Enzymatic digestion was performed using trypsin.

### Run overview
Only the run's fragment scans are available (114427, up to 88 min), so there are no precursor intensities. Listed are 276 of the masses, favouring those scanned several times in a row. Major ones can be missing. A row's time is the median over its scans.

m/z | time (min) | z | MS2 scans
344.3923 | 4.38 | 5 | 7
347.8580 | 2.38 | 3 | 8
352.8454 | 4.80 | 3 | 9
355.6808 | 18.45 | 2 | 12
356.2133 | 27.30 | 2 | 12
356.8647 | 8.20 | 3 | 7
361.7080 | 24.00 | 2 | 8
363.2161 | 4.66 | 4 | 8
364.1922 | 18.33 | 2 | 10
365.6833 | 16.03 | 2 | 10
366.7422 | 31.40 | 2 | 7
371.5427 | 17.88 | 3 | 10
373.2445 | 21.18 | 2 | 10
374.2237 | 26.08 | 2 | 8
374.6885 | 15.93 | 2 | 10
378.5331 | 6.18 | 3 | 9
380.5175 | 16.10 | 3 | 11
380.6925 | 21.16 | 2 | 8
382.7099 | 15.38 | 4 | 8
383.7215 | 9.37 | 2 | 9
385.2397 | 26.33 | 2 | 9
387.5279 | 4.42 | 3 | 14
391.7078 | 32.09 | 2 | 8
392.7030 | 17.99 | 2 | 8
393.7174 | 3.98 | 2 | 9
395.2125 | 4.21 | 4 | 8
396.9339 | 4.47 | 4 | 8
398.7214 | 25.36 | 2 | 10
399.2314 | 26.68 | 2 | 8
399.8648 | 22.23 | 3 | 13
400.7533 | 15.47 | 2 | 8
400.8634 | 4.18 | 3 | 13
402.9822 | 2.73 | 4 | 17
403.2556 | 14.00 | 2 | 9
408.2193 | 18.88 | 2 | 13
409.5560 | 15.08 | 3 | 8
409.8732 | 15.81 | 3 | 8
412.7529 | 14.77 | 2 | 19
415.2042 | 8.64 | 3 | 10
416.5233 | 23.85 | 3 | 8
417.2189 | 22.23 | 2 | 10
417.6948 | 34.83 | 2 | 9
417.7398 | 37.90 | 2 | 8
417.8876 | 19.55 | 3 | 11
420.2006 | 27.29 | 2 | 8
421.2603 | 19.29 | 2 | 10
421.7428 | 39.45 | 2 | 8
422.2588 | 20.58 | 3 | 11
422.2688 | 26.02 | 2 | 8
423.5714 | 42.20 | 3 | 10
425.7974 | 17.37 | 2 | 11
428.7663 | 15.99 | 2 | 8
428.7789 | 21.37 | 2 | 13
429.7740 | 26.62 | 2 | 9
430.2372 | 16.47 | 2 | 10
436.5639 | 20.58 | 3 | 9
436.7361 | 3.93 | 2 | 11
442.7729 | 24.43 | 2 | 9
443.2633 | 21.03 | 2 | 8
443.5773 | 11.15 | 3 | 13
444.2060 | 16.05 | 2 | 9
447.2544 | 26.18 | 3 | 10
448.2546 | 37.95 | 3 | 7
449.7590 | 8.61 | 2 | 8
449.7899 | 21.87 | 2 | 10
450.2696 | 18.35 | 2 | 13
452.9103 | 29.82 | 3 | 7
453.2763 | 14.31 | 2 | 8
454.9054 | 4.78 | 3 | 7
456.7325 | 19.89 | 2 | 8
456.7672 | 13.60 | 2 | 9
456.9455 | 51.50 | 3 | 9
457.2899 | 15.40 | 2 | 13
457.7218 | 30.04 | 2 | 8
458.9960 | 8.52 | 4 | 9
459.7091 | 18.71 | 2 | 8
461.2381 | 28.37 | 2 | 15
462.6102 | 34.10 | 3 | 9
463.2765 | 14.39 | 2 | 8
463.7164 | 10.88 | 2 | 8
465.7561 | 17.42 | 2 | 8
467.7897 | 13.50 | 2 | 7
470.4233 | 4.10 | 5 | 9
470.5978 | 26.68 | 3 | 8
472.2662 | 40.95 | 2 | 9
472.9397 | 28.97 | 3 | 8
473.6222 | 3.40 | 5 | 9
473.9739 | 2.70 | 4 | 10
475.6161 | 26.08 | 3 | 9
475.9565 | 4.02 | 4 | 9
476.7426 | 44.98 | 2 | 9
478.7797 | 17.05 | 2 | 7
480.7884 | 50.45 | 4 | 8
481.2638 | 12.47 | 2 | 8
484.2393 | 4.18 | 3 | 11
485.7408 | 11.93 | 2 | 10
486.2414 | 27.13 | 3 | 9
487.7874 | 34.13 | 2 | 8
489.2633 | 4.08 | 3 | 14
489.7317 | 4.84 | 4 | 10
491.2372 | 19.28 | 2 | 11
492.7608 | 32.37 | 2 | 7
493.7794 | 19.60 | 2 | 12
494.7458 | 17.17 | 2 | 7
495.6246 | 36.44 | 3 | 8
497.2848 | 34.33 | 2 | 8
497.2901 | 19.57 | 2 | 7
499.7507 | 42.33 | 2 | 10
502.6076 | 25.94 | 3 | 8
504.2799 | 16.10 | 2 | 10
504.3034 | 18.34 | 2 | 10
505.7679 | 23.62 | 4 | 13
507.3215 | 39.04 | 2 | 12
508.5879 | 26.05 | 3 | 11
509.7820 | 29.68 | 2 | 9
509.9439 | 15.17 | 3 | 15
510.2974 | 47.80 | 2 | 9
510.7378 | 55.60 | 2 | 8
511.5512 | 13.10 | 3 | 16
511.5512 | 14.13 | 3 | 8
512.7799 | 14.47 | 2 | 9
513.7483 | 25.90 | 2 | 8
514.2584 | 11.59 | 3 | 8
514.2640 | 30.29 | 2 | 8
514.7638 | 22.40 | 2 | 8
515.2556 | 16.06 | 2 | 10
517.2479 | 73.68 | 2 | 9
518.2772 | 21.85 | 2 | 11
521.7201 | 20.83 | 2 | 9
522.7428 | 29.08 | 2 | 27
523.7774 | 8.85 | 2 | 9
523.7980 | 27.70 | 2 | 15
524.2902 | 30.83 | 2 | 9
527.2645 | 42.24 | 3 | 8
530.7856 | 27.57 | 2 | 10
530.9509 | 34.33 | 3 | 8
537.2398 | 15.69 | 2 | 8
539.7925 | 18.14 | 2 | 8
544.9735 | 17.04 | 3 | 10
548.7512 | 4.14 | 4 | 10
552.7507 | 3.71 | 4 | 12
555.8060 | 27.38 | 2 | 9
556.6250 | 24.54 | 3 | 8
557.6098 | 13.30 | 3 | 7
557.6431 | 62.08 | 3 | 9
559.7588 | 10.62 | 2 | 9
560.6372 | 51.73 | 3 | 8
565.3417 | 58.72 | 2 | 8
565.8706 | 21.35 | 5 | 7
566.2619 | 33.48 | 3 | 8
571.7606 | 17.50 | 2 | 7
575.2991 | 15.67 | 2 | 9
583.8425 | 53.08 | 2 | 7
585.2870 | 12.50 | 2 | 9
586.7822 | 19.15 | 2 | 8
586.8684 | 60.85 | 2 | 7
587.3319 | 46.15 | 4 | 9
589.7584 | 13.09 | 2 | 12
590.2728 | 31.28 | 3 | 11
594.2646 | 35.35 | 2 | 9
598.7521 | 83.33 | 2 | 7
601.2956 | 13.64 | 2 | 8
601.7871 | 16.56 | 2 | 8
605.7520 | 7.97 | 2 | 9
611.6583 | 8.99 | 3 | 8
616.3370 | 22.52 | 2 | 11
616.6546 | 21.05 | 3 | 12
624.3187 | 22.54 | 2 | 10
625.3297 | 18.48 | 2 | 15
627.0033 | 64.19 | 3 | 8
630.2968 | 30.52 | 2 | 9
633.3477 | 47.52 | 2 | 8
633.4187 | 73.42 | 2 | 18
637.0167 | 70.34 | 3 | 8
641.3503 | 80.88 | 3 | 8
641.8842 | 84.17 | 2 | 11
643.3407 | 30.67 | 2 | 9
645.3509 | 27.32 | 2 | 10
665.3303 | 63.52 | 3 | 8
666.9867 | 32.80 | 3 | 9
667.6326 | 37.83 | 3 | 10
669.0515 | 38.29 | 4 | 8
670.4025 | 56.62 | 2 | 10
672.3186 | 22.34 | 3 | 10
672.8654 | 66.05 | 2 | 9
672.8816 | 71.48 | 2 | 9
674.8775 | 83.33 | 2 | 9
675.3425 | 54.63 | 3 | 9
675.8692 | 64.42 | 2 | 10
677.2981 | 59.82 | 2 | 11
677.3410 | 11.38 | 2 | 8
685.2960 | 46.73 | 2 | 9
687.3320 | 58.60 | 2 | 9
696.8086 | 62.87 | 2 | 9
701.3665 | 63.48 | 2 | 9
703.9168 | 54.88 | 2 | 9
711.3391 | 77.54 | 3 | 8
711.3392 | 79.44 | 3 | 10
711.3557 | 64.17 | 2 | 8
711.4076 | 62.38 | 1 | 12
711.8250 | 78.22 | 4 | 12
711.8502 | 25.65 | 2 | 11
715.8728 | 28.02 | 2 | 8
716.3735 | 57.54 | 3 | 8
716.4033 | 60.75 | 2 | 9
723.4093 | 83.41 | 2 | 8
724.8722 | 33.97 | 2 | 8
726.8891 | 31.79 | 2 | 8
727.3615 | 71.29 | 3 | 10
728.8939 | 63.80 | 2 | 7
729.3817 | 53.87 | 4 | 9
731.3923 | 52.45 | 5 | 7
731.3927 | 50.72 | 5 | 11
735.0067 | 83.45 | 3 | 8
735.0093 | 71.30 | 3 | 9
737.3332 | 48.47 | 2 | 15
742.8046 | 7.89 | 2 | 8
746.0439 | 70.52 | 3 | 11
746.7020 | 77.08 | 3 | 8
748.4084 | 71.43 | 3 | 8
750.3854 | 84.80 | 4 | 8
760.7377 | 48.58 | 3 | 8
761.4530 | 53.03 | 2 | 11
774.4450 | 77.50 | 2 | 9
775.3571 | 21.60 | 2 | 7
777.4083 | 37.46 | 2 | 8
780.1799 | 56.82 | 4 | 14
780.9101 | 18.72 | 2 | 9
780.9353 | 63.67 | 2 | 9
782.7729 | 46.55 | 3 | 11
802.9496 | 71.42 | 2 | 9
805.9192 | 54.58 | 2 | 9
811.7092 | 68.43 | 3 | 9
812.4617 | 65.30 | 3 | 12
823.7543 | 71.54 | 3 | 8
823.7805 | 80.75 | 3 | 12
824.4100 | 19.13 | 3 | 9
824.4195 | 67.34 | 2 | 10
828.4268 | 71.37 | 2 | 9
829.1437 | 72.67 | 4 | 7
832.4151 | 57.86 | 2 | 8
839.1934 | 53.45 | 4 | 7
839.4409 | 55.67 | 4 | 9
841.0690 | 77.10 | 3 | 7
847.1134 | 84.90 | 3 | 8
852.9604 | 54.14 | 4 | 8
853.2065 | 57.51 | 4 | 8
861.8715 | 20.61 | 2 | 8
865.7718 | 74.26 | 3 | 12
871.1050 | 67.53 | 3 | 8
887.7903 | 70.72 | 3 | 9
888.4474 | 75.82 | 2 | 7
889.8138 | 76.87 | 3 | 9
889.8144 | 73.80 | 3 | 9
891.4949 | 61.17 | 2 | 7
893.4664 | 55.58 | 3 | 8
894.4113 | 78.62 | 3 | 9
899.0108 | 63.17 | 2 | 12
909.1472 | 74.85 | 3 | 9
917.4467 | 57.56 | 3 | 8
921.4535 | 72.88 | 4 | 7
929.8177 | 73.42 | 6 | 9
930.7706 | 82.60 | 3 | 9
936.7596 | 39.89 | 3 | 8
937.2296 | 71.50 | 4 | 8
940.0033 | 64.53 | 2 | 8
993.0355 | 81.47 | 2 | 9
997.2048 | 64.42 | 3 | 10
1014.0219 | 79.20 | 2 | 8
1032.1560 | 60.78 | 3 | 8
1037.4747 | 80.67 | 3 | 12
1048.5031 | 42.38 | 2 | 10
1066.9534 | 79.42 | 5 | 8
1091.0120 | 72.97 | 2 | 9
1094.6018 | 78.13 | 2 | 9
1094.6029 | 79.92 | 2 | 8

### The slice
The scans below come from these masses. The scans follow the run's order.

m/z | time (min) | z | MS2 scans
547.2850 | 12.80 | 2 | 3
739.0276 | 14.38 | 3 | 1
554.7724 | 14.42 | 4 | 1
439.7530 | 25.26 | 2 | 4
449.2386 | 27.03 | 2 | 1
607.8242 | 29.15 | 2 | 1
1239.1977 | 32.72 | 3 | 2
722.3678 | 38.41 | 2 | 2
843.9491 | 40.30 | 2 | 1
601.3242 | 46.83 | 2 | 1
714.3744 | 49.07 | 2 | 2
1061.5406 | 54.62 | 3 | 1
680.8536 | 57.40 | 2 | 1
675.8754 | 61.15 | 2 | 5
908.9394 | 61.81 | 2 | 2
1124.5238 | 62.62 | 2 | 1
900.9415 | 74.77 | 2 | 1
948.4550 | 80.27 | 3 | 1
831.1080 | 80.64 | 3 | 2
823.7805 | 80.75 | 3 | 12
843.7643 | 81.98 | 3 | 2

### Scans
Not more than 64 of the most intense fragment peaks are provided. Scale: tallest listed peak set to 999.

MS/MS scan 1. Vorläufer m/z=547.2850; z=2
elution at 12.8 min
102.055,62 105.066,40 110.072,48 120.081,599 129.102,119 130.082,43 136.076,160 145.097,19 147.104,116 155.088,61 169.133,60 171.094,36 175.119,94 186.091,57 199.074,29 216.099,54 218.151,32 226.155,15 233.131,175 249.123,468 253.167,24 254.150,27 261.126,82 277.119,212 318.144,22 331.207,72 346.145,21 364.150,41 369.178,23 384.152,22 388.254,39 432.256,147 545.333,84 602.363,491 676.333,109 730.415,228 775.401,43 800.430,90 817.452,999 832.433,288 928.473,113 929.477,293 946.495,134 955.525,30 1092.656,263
Peaks accounted for: 175.119 -> y1, 331.207 -> y3, 432.256 -> y4, 602.363 -> y6, 730.415 -> y7, 817.452 -> y8, 946.495 -> y9, 277.119 -> b2, 364.150 -> b3, 800.430 -> y8-NH3, 929.477 -> y9-NH3, 249.123 -> a2, 216.099 -> internal SQ, 102.055 -> imm. E, 120.081 -> imm. F
Plausible peptides:
1. FESQGLTGVR (prob. 0.99)

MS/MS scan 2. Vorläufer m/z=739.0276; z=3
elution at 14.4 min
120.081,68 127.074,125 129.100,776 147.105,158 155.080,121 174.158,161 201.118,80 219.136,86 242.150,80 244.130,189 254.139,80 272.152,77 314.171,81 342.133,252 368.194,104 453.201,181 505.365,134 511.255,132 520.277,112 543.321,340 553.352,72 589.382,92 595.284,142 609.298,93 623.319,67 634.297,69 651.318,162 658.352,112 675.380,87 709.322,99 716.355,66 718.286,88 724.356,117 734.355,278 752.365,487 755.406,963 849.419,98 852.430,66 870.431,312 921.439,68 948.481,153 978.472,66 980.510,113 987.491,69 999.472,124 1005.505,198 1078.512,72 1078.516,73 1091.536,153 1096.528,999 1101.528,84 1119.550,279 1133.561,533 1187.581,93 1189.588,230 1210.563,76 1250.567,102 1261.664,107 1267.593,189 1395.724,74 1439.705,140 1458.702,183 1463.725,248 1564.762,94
Peaks accounted for: 543.321 -> y5, 658.352 -> y6, 755.406 -> y7, 870.431 -> y8, 999.472 -> y9, 1096.528 -> y10, 1210.563 -> y11, 1267.593 -> y12, 634.297 -> y12(2+), 1463.725 -> y14, 1564.762 -> y15, 244.130 -> b2, 520.277 -> b4, 651.318 -> b5, 752.365 -> b6, 849.419 -> b7, 948.481 -> b8, 1005.505 -> b9, 1119.550 -> b10, 1078.516 -> y10-H2O, 1250.567 -> y12-NH3, 734.355 -> b6-H2O, 987.491 -> b9-H2O, 623.319 -> a5, 368.194 -> internal PVGN, 609.298 -> internal PDGPNK
Plausible peptides:
1. KDYIMTPVGNPEDPDGPNKK (prob. 0.99)

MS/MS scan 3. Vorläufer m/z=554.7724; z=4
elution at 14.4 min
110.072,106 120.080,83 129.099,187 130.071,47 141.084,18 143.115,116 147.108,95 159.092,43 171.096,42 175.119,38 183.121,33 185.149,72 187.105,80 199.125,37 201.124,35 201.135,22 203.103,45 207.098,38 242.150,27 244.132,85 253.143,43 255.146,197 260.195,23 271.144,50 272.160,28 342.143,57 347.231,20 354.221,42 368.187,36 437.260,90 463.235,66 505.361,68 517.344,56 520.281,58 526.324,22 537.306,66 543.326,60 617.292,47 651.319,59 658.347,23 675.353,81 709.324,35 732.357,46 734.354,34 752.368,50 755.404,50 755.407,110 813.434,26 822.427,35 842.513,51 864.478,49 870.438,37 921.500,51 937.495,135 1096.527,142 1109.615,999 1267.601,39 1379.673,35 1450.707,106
Peaks accounted for: 543.326 -> y5, 658.347 -> y6, 755.404 -> y7, 870.438 -> y8, 1096.527 -> y10, 1267.601 -> y12, 732.357 -> y14(2+), 244.132 -> b2, 520.281 -> b4, 651.319 -> b5, 752.368 -> b6, 734.354 -> b6-H2O
Plausible peptides:
1. KDYIMTPVGNPEDPDGPNKK via the M+1 peak (prob. 0.99)

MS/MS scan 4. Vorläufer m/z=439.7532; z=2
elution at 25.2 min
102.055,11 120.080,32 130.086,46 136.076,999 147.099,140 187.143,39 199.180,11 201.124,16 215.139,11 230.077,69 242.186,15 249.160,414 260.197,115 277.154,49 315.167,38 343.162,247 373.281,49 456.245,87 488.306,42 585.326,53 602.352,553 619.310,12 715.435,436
Peaks accounted for: 260.197 -> y2, 373.281 -> y3, 488.306 -> y4, 602.352 -> y5, 715.435 -> y6, 277.154 -> b2, 619.310 -> b5, 130.086 -> y1-NH3, 242.186 -> y2-H2O, 585.326 -> y5-NH3, 249.160 -> a2, 230.077 -> internal ND, 343.162 -> internal LND, 456.245 -> internal LNDI, 136.076 -> imm. Y
Plausible peptides:
1. YLNDIIK (prob. 0.98)

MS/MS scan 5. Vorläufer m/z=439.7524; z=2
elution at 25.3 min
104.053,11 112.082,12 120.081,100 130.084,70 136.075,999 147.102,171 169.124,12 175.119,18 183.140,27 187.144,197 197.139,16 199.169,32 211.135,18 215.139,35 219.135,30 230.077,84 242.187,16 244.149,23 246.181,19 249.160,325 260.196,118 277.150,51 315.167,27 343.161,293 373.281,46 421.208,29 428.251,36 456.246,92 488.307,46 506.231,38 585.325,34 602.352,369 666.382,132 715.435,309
The same precursor as scan 4 and at about the same time. The peaks in common include scan 4's y2, y3, y4, y5 and y6.
Peaks accounted for: 260.196 -> y2, 373.281 -> y3, 488.307 -> y4, 602.352 -> y5, 715.435 -> y6, 130.084 -> y1-NH3, 242.187 -> y2-H2O, 585.325 -> y5-NH3, 249.160 -> a2, 230.077 -> internal ND, 343.161 -> internal LND, 456.246 -> internal LNDI, 136.075 -> imm. Y
Plausible peptides:
1. YLNDIIK (prob. 0.98)

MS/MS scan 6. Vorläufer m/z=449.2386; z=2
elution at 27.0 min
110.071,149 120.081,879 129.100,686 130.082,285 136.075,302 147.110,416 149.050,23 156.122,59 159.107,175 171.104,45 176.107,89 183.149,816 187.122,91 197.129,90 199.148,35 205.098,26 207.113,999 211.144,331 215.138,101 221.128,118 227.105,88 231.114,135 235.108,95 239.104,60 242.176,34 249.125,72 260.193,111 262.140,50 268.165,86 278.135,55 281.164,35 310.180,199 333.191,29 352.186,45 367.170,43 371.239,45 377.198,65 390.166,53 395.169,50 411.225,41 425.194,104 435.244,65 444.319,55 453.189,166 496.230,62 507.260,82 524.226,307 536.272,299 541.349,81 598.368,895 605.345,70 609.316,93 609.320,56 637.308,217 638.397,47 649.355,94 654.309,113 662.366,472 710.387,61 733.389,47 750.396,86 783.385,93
Peaks accounted for: 147.110 -> y1, 310.180 -> y2, 536.272 -> y4, 649.355 -> y5, 750.396 -> y6, 249.125 -> b2, 733.389 -> y6-NH3, 231.114 -> b2-H2O, 221.128 -> a2, 390.166 -> internal PEY, 120.081 -> imm. F, 136.075 -> imm. Y
Plausible peptides:
1. FTIPEYK (prob. 0.80)

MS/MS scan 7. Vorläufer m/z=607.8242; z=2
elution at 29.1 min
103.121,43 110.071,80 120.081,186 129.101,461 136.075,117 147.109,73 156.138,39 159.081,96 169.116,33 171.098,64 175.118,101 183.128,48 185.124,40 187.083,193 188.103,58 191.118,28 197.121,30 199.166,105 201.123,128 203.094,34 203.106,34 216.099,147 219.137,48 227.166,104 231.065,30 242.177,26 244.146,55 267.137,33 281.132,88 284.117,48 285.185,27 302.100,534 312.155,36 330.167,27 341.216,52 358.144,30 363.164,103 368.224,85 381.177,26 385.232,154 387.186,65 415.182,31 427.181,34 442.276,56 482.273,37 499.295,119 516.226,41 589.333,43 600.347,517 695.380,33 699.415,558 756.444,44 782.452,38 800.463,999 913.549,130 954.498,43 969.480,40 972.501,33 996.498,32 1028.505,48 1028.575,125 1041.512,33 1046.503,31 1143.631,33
Peaks accounted for: 175.118 -> y1, 499.295 -> y4, 600.347 -> y5, 699.415 -> y6, 800.463 -> y7, 913.549 -> y8, 1028.575 -> y9, 302.100 -> b3, 415.182 -> b4, 516.226 -> b5, 482.273 -> y4-NH3, 782.452 -> y7-H2O, 387.186 -> a4, 188.103 -> internal TN-CO, 201.123 -> internal TV, 216.099 -> internal TN, 312.155 -> internal DLT-H2O, 330.167 -> internal DLT
Plausible peptides:
1. ADDLTVTNPLR (prob. 0.99)

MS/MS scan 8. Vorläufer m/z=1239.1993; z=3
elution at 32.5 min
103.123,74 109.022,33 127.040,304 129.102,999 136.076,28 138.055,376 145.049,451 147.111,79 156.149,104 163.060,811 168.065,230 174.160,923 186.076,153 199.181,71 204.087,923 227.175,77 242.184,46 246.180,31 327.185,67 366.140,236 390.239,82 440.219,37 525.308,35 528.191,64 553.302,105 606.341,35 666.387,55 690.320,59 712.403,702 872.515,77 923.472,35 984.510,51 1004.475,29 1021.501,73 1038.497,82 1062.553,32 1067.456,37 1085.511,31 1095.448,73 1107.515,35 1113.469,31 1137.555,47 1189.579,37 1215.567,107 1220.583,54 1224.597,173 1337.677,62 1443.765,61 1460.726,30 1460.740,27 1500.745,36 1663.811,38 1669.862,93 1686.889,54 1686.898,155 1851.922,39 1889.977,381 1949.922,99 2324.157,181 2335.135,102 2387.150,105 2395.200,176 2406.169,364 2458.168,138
Peaks accounted for: 147.111 -> y1, 246.180 -> y2, 606.341 -> y6, 1460.726 -> y13, 227.175 -> b2, 390.239 -> b3, 553.302 -> b4, 666.387 -> b5, 129.102 -> y1-H2O, 199.181 -> a2, 525.308 -> a4, 138.055 -> HexNAc fragment, 168.065 -> HexNAc-2H2O, 186.076 -> HexNAc-H2O, 204.087 -> HexNAc, 366.140 -> HexHexNAc, 528.191 -> Hex2HexNAc, 1686.898 -> Y0, 1889.977 -> Y1, 440.219 -> internal IYY, 136.076 -> imm. Y
Plausible peptides:
1. IIYYLSVDN[+2026.6870]STTAVK via the M+2 peak (prob. 0.90)

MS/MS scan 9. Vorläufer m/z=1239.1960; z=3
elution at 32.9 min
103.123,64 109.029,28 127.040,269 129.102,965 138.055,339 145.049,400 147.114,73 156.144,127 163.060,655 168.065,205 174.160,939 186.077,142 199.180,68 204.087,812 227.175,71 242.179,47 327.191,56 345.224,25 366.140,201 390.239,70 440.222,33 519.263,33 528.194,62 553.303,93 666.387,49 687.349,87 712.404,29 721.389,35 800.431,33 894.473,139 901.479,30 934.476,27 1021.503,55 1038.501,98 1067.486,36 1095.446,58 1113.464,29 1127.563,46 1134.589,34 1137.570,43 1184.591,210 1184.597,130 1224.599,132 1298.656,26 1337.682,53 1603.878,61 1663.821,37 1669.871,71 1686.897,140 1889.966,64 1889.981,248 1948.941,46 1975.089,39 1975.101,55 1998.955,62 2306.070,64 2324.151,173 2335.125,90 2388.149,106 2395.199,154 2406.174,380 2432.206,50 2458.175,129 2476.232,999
Peaks accounted for: 147.114 -> y1, 934.476 -> y9, 1021.503 -> y10, 1134.589 -> y11, 227.175 -> b2, 390.239 -> b3, 553.303 -> b4, 666.387 -> b5, 129.102 -> y1-H2O, 199.180 -> a2, 138.055 -> HexNAc fragment, 168.065 -> HexNAc-2H2O, 186.077 -> HexNAc-H2O, 204.087 -> HexNAc, 366.140 -> HexHexNAc, 528.194 -> Hex2HexNAc, 1686.897 -> Y0, 1889.981 -> Y1
Plausible peptides:
1. IIYYLSVDN[+2026.6870]STTAVK via the M+2 peak (prob. 0.90)

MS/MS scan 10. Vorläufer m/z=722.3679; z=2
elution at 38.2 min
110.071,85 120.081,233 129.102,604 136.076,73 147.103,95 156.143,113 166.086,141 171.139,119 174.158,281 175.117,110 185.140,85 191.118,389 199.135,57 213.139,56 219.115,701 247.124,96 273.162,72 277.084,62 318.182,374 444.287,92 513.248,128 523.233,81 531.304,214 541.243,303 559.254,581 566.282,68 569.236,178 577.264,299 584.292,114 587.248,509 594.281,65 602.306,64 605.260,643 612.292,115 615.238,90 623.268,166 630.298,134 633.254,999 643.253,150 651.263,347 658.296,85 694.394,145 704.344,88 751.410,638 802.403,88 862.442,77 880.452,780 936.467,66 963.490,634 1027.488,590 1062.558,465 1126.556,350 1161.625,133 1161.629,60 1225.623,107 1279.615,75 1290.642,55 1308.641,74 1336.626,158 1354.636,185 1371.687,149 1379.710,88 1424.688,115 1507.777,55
Peaks accounted for: 175.117 -> y1, 694.394 -> y6, 751.410 -> y7, 880.452 -> y8, 1027.488 -> y9, 1126.556 -> y10, 1225.623 -> y11, 219.115 -> b2, 318.182 -> b3, 862.442 -> y8-H2O, 963.490 -> y9-CH4SO, 1062.558 -> y10-CH4SO, 1161.625 -> y11-CH4SO, 191.118 -> a2, 120.081 -> imm. F, 136.076 -> imm. Y
Plausible peptides:
1. AFVVM[+15.9949]EGYSGLVR (prob. 0.99)

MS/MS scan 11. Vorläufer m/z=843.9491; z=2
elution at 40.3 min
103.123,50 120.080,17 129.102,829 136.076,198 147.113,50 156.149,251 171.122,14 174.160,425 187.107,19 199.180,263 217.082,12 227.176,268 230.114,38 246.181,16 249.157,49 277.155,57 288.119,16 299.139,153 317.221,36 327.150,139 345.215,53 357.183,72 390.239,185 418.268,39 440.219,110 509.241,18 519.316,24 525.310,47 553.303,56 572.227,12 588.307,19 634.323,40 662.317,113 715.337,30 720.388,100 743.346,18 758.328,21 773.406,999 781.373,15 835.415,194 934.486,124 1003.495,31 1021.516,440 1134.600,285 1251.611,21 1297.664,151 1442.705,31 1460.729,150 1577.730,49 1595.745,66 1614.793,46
Peaks accounted for: 147.113 -> y1, 246.181 -> y2, 317.221 -> y3, 418.268 -> y4, 519.316 -> y5, 720.388 -> y7, 835.415 -> y8, 934.486 -> y9, 1021.516 -> y10, 1134.600 -> y11, 1297.664 -> y12, 1460.729 -> y13, 227.176 -> b2, 390.239 -> b3, 553.303 -> b4, 129.102 -> y1-H2O, 1442.705 -> y13-H2O, 199.180 -> a2, 525.310 -> a4, 187.107 -> internal SV, 277.155 -> internal IY, 440.219 -> internal IYY, 136.076 -> imm. Y
Plausible peptides:
1. IIYYLSVDNSTTAVK (prob. 0.99)

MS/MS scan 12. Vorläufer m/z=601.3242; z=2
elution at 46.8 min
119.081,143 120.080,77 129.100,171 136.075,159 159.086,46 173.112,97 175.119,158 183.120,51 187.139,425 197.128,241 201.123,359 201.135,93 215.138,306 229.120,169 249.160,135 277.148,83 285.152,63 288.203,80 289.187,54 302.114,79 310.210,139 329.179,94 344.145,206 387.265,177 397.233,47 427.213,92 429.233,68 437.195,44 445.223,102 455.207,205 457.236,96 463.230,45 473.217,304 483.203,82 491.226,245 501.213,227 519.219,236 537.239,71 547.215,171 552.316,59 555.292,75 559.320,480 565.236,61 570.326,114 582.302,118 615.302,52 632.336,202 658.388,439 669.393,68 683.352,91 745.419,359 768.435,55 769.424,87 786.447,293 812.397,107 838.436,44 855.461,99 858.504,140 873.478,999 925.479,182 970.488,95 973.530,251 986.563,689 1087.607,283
Peaks accounted for: 175.119 -> y1, 288.203 -> y2, 632.336 -> y5, 745.419 -> y6, 858.504 -> y7, 973.530 -> y8, 229.120 -> b2, 344.145 -> b3, 201.123 -> a2
Plausible peptides:
1. DLDIINTELR (prob. 0.99)

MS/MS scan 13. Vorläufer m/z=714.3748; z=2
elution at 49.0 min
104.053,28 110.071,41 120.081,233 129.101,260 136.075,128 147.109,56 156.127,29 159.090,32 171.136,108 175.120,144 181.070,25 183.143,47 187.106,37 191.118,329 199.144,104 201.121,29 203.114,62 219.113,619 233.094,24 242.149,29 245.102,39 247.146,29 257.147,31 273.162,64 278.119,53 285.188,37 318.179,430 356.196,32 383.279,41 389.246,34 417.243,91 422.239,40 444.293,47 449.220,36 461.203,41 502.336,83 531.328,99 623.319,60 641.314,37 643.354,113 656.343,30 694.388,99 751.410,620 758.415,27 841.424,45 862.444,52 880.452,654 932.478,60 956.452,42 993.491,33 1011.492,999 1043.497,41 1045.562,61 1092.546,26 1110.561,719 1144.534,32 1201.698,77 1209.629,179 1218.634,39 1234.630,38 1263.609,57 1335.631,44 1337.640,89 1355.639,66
Against scan 10, the neutral mass is about 15.99 Da lighter. Shared peaks include that scan's b2, b3, y1, y6, y7 and y8. Shifted by that mass: that scan's y9 to 1011.492, y10 to 1110.561, y11 to 1209.629.
Peaks accounted for: 175.120 -> y1, 444.293 -> y4, 531.328 -> y5, 694.388 -> y6, 751.410 -> y7, 880.452 -> y8, 1011.492 -> y9, 1110.561 -> y10, 1209.629 -> y11, 219.113 -> b2, 318.179 -> b3, 862.444 -> y8-H2O, 993.491 -> y9-H2O, 1092.546 -> y10-H2O, 191.118 -> a2, 199.144 -> internal VV, 247.146 -> internal FV, 104.053 -> imm. M, 120.081 -> imm. F, 136.075 -> imm. Y
Plausible peptides:
1. AFVVMEGYSGLVR (prob. 0.99)

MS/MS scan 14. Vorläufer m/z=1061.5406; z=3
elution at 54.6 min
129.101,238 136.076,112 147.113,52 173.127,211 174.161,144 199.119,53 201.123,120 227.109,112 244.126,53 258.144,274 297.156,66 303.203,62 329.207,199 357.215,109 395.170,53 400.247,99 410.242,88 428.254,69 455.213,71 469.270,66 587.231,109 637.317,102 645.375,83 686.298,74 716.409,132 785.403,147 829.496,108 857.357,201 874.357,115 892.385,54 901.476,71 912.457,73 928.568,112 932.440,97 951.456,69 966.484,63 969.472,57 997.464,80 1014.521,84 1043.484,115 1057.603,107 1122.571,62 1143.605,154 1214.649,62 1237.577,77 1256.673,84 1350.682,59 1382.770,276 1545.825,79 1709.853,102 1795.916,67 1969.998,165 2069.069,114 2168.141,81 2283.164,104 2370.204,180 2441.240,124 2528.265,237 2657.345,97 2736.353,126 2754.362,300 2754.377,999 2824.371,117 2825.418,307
Peaks accounted for: 147.113 -> y1, 303.203 -> y3, 901.476 -> y9, 1143.605 -> y11, 1256.673 -> y12, 1709.853 -> y16, 1969.998 -> y18, 2069.069 -> y19, 2168.141 -> y20, 2283.164 -> y21, 2370.204 -> y22, 2441.240 -> y23, 2528.265 -> y24, 2657.345 -> y25, 2754.362 -> y26, 2825.418 -> y27, 201.123 -> b2, 258.144 -> b3, 357.215 -> b4, 428.254 -> b5, 129.101 -> y1-H2O, 2736.353 -> y26-H2O, 410.242 -> b5-H2O, 173.127 -> a2, 587.231 -> internal PESASD
Plausible peptides:
1. SIGVAPESASDVVFISDNHLELDAANQVGVK via the M+1 peak (prob. 0.99)

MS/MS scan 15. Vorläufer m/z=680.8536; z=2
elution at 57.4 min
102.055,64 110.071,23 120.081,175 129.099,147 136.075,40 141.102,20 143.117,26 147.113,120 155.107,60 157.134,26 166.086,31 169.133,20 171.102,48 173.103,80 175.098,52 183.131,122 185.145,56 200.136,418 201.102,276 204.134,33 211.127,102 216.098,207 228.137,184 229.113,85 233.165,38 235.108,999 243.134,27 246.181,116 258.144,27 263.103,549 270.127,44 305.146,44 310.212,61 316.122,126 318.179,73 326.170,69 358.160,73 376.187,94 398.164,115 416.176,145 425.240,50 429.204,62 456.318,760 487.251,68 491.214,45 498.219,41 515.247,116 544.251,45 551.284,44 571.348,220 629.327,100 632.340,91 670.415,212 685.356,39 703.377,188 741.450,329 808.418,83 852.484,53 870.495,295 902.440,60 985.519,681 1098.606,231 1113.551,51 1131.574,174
Peaks accounted for: 147.113 -> y1, 246.181 -> y2, 456.318 -> y4, 571.348 -> y5, 670.415 -> y6, 741.450 -> y7, 870.495 -> y8, 985.519 -> y9, 1098.606 -> y10, 263.103 -> b2, 376.187 -> b3, 491.214 -> b4, 852.484 -> y8-H2O, 235.108 -> a2, 310.212 -> internal PIV, 326.170 -> internal DPI, 358.160 -> internal LDE, 425.240 -> internal VDPI, 102.055 -> imm. E, 120.081 -> imm. F
Plausible peptides:
1. DFLDEAVDPIVK (prob. 0.99)

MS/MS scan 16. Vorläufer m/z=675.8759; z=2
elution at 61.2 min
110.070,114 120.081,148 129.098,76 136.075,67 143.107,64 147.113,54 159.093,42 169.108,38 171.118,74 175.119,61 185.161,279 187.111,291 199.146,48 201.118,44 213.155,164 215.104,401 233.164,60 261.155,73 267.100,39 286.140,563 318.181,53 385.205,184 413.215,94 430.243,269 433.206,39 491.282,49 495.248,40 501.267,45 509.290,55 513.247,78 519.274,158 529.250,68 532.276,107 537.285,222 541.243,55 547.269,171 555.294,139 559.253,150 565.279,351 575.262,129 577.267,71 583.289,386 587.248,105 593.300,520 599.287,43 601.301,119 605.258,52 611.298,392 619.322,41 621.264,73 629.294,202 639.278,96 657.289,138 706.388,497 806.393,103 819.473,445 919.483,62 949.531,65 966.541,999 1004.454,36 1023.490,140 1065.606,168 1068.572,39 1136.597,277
Peaks accounted for: 175.119 -> y1, 430.243 -> y4, 593.300 -> y5, 706.388 -> y6, 819.473 -> y7, 966.541 -> y8, 1065.606 -> y9, 215.104 -> b2, 286.140 -> b3, 385.205 -> b4, 532.276 -> b5, 413.215 -> y4-NH3, 187.111 -> a2, 318.181 -> internal AVF, 120.081 -> imm. F, 136.075 -> imm. Y
Plausible peptides:
1. DVAVFILYPTGR (prob. 0.99)

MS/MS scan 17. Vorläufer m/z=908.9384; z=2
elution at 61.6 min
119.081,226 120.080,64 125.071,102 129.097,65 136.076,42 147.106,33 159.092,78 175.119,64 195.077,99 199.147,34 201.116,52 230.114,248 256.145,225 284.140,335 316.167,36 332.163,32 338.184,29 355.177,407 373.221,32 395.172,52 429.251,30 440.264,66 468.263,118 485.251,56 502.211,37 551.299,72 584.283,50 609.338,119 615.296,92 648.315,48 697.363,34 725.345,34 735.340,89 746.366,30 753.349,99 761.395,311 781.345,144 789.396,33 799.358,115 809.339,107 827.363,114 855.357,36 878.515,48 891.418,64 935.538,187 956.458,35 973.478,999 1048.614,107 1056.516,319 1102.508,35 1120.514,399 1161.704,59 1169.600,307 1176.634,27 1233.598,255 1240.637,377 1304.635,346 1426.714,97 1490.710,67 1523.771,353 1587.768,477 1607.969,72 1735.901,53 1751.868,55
Peaks accounted for: 175.119 -> y1, 338.184 -> y2, 485.251 -> y3, 648.315 -> y4, 761.395 -> y5, 973.478 -> y7, 1120.514 -> y8, 1233.598 -> y9, 1304.635 -> y10, 1490.710 -> y11, 1587.768 -> y12, 230.114 -> b2, 584.283 -> b5, 697.363 -> b6, 956.458 -> y7-NH3, 1056.516 -> y8-CH4SO, 1102.508 -> y8-H2O, 1169.600 -> y9-CH4SO, 1240.637 -> y10-CH4SO, 1426.714 -> y11-CH4SO, 1523.771 -> y12-CH4SO, 256.145 -> internal PW-CO, 284.140 -> internal PW, 332.163 -> internal AIM[+15.9949], 355.177 -> internal PWA, 468.263 -> internal PWAI, 615.296 -> internal PWAIM[+15.9949], 120.080 -> imm. F, 136.076 -> imm. Y, 159.092 -> imm. W
Plausible peptides:
1. TQPWAIM[+15.9949]PDLYFYR (prob. 0.99)

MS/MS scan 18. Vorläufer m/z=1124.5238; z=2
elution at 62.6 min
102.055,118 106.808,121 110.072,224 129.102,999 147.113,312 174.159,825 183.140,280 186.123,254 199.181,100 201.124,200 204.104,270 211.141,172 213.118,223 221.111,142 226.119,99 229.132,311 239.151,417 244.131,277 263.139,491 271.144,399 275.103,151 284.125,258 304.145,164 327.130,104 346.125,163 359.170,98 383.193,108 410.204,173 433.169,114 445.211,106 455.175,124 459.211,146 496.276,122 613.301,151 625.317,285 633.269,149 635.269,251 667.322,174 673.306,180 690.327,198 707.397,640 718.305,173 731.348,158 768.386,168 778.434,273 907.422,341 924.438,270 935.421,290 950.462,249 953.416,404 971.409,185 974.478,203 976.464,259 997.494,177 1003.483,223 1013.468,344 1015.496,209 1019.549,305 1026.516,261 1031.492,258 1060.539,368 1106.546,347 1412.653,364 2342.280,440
Peaks accounted for: none made
Plausible peptides: unknown

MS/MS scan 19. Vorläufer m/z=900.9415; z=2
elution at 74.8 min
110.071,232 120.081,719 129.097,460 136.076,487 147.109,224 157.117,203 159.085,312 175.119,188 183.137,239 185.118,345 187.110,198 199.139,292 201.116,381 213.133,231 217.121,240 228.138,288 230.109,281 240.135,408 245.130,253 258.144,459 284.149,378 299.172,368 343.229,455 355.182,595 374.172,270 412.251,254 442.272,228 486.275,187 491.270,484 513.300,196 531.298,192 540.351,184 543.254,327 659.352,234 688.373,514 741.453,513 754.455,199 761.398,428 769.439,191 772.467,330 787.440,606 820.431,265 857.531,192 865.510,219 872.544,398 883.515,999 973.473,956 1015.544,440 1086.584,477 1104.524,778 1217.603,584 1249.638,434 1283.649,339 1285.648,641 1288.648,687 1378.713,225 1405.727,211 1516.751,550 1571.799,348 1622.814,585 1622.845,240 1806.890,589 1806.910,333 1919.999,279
Relative to scan 17, the neutral mass is about 15.99 Da lighter. The peaks in common include that scan's b2, y1, y5 and y7. Shifted by that mass: scan 17's y8 to 1104.524, y9 to 1217.603, y10 to 1288.648, y12 to 1571.799.
Peaks accounted for: 175.119 -> y1, 761.398 -> y5, 973.473 -> y7, 1104.524 -> y8, 1217.603 -> y9, 1288.648 -> y10, 1571.799 -> y12, 230.109 -> b2, 299.172 -> a3, 120.081 -> imm. F, 136.076 -> imm. Y
Plausible peptides:
1. TQPWAIMPDLYFYR (prob. 0.99)

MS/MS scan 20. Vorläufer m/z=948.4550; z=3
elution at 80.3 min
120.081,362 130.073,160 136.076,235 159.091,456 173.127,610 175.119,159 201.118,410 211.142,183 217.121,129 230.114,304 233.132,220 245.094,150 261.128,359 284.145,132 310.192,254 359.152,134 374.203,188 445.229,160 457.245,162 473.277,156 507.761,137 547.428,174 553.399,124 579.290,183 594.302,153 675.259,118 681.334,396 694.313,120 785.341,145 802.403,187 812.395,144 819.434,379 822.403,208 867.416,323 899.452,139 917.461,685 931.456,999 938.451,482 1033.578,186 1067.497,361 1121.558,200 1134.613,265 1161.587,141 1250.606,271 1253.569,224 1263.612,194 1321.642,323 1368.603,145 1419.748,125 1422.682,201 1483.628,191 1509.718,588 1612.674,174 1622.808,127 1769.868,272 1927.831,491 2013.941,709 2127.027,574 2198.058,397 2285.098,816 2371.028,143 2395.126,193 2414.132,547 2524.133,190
Peaks accounted for: 175.119 -> y1, 579.290 -> y5, 694.313 -> y6, 822.403 -> y7, 1121.558 -> y10, 1250.606 -> y11, 1321.642 -> y12, 1422.682 -> y13, 1509.718 -> y14, 1622.808 -> y15, 1769.868 -> y16, 2013.941 -> y18, 2127.027 -> y19, 2198.058 -> y20, 2285.098 -> y21, 2414.132 -> y22, 2395.126 -> b22-NH3, 173.127 -> a2, 120.081 -> imm. F
Plausible peptides:
1. SITQESALDEFLSTAELADKDFAADR (prob. 0.99)
Probably mixed in: YPIVSIEDPFAEDDWEAWSHFYK (3+, m/z 948.76): 457.245 -> y3, 473.277 -> b4, 594.302 -> y4, 681.334 -> y5, 867.416 -> y6, 917.461 -> b8, 938.451 -> y7, 1067.497 -> y8, 1161.587 -> b10, 1253.569 -> y9, 1368.603 -> y10, 1483.628 -> y11, 1612.674 -> y12, 1927.831 -> y15

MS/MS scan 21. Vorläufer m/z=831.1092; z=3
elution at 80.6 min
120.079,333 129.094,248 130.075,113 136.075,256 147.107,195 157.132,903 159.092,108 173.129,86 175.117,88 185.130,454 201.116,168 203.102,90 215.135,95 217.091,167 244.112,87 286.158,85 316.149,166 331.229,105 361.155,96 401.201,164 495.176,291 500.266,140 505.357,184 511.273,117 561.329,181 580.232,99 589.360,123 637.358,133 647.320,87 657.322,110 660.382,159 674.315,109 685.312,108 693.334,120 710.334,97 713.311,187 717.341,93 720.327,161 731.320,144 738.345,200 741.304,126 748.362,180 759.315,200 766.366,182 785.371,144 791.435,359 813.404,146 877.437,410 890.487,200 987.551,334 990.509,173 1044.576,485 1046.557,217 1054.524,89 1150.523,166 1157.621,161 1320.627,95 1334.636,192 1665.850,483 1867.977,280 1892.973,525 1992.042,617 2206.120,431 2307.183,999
Peaks accounted for: 331.229 -> y3, 561.329 -> y5, 660.382 -> y6, 791.435 -> y7, 890.487 -> y8, 987.551 -> y9, 1044.576 -> y10, 748.362 -> y15(2+), 1665.850 -> y17, 1892.973 -> y19, 1992.042 -> y20, 2206.120 -> y22, 2307.183 -> y23, 185.130 -> b2, 401.201 -> b4, 500.266 -> b5, 1334.636 -> b14, 157.132 -> a2, 316.149 -> internal TDV, 657.322 -> internal PVMVTE
Plausible peptides:
1. AITDVVNIGIGGSDLGPVMVTEALK and a sodium ion in place of a proton (+21.982 Da), position not fixed by the fragments (prob. 0.90)

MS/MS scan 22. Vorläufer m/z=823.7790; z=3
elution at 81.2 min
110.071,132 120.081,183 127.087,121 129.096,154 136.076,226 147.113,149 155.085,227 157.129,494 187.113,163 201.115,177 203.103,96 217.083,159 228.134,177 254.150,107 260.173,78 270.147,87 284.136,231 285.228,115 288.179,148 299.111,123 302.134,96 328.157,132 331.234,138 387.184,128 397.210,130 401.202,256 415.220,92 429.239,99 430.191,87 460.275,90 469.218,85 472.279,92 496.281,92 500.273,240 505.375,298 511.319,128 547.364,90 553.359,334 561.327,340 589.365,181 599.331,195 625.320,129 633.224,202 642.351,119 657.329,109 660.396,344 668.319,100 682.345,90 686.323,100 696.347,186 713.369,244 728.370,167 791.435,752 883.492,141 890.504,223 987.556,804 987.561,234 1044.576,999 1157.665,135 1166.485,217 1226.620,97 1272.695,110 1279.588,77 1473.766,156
Relative to scan 21, this peptide measures about 21.99 Da lighter. The peaks in common include that scan's b5, y3, y5, y6, y7, y8, y9 and y10.
Peaks accounted for: 147.113 -> y1, 331.234 -> y3, 460.275 -> y4, 561.327 -> y5, 660.396 -> y6, 791.435 -> y7, 890.504 -> y8, 987.556 -> y9, 1044.576 -> y10, 1157.665 -> y11, 1272.695 -> y12, 1473.766 -> y15, 401.202 -> b4, 500.273 -> b5, 883.492 -> b9, 728.370 -> y15-H2O(2+), 696.347 -> b7-NH3, 472.279 -> a5, 217.083 -> internal TD, 228.134 -> internal NI, 254.150 -> internal GPV, 302.134 -> internal TEA, 415.220 -> internal TDVV, 657.329 -> internal PVMVTE
Plausible peptides:
1. AITDVVNIGIGGSDLGPVMVTEALK (prob. 0.99)

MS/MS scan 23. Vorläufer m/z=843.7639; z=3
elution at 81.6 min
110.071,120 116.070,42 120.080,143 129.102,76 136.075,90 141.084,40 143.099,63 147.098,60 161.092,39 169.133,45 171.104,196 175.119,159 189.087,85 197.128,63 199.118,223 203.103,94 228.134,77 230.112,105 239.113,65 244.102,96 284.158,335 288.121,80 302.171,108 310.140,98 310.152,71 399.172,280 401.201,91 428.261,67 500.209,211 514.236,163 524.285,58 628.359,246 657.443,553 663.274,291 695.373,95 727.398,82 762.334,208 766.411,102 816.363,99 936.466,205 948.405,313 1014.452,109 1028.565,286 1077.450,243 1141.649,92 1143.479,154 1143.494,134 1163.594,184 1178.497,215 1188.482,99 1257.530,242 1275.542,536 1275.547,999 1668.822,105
Peaks accounted for: 500.209 -> y4, 663.274 -> y5, 762.334 -> y6, 948.405 -> y8, 1077.450 -> y9, 1178.497 -> y10, 1275.547 -> y11, 189.087 -> b2, 302.171 -> b3, 628.359 -> b6, 1028.565 -> b10, 1141.649 -> b11, 1257.530 -> y11-H2O, 284.158 -> b3-H2O, 161.092 -> a2, 228.134 -> internal IN, 239.113 -> internal TH, 288.121 -> internal TGE, 401.201 -> internal LTGE, 110.071 -> imm. H, 136.075 -> imm. Y
Plausible peptides:
1. STLINVLTGELLPTEGEVYTHEN (prob. 0.99)

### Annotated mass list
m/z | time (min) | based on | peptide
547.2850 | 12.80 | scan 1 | FESQGLTGVR
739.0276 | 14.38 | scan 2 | KDYIMTPVGNPEDPDGPNKK
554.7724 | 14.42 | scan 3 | KDYIMTPVGNPEDPDGPNKK via the M+1 peak
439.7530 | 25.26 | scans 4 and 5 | YLNDIIK
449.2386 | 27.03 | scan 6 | FTIPEYK (uncertain)
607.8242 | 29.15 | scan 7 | ADDLTVTNPLR
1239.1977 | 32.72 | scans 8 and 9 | IIYYLSVDN[+2026.6870]STTAVK via the M+2 peak
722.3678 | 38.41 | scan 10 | AFVVM[+15.9949]EGYSGLVR
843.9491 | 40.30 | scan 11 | IIYYLSVDNSTTAVK
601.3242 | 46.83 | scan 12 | DLDIINTELR
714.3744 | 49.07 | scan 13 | AFVVMEGYSGLVR
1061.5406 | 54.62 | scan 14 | SIGVAPESASDVVFISDNHLELDAANQVGVK via the M+1 peak
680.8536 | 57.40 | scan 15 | DFLDEAVDPIVK
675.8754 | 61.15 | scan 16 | DVAVFILYPTGR
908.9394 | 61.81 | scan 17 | TQPWAIM[+15.9949]PDLYFYR
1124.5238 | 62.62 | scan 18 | unknown
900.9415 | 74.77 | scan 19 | TQPWAIMPDLYFYR
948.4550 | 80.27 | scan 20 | SITQESALDEFLSTAELADKDFAADR
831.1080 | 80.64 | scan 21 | AITDVVNIGIGGSDLGPVMVTEALK plus a sodium ion in place of a proton (+21.982 Da), site not determined
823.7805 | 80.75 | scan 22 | AITDVVNIGIGGSDLGPVMVTEALK
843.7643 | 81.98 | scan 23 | STLINVLTGELLPTEGEVYTHEN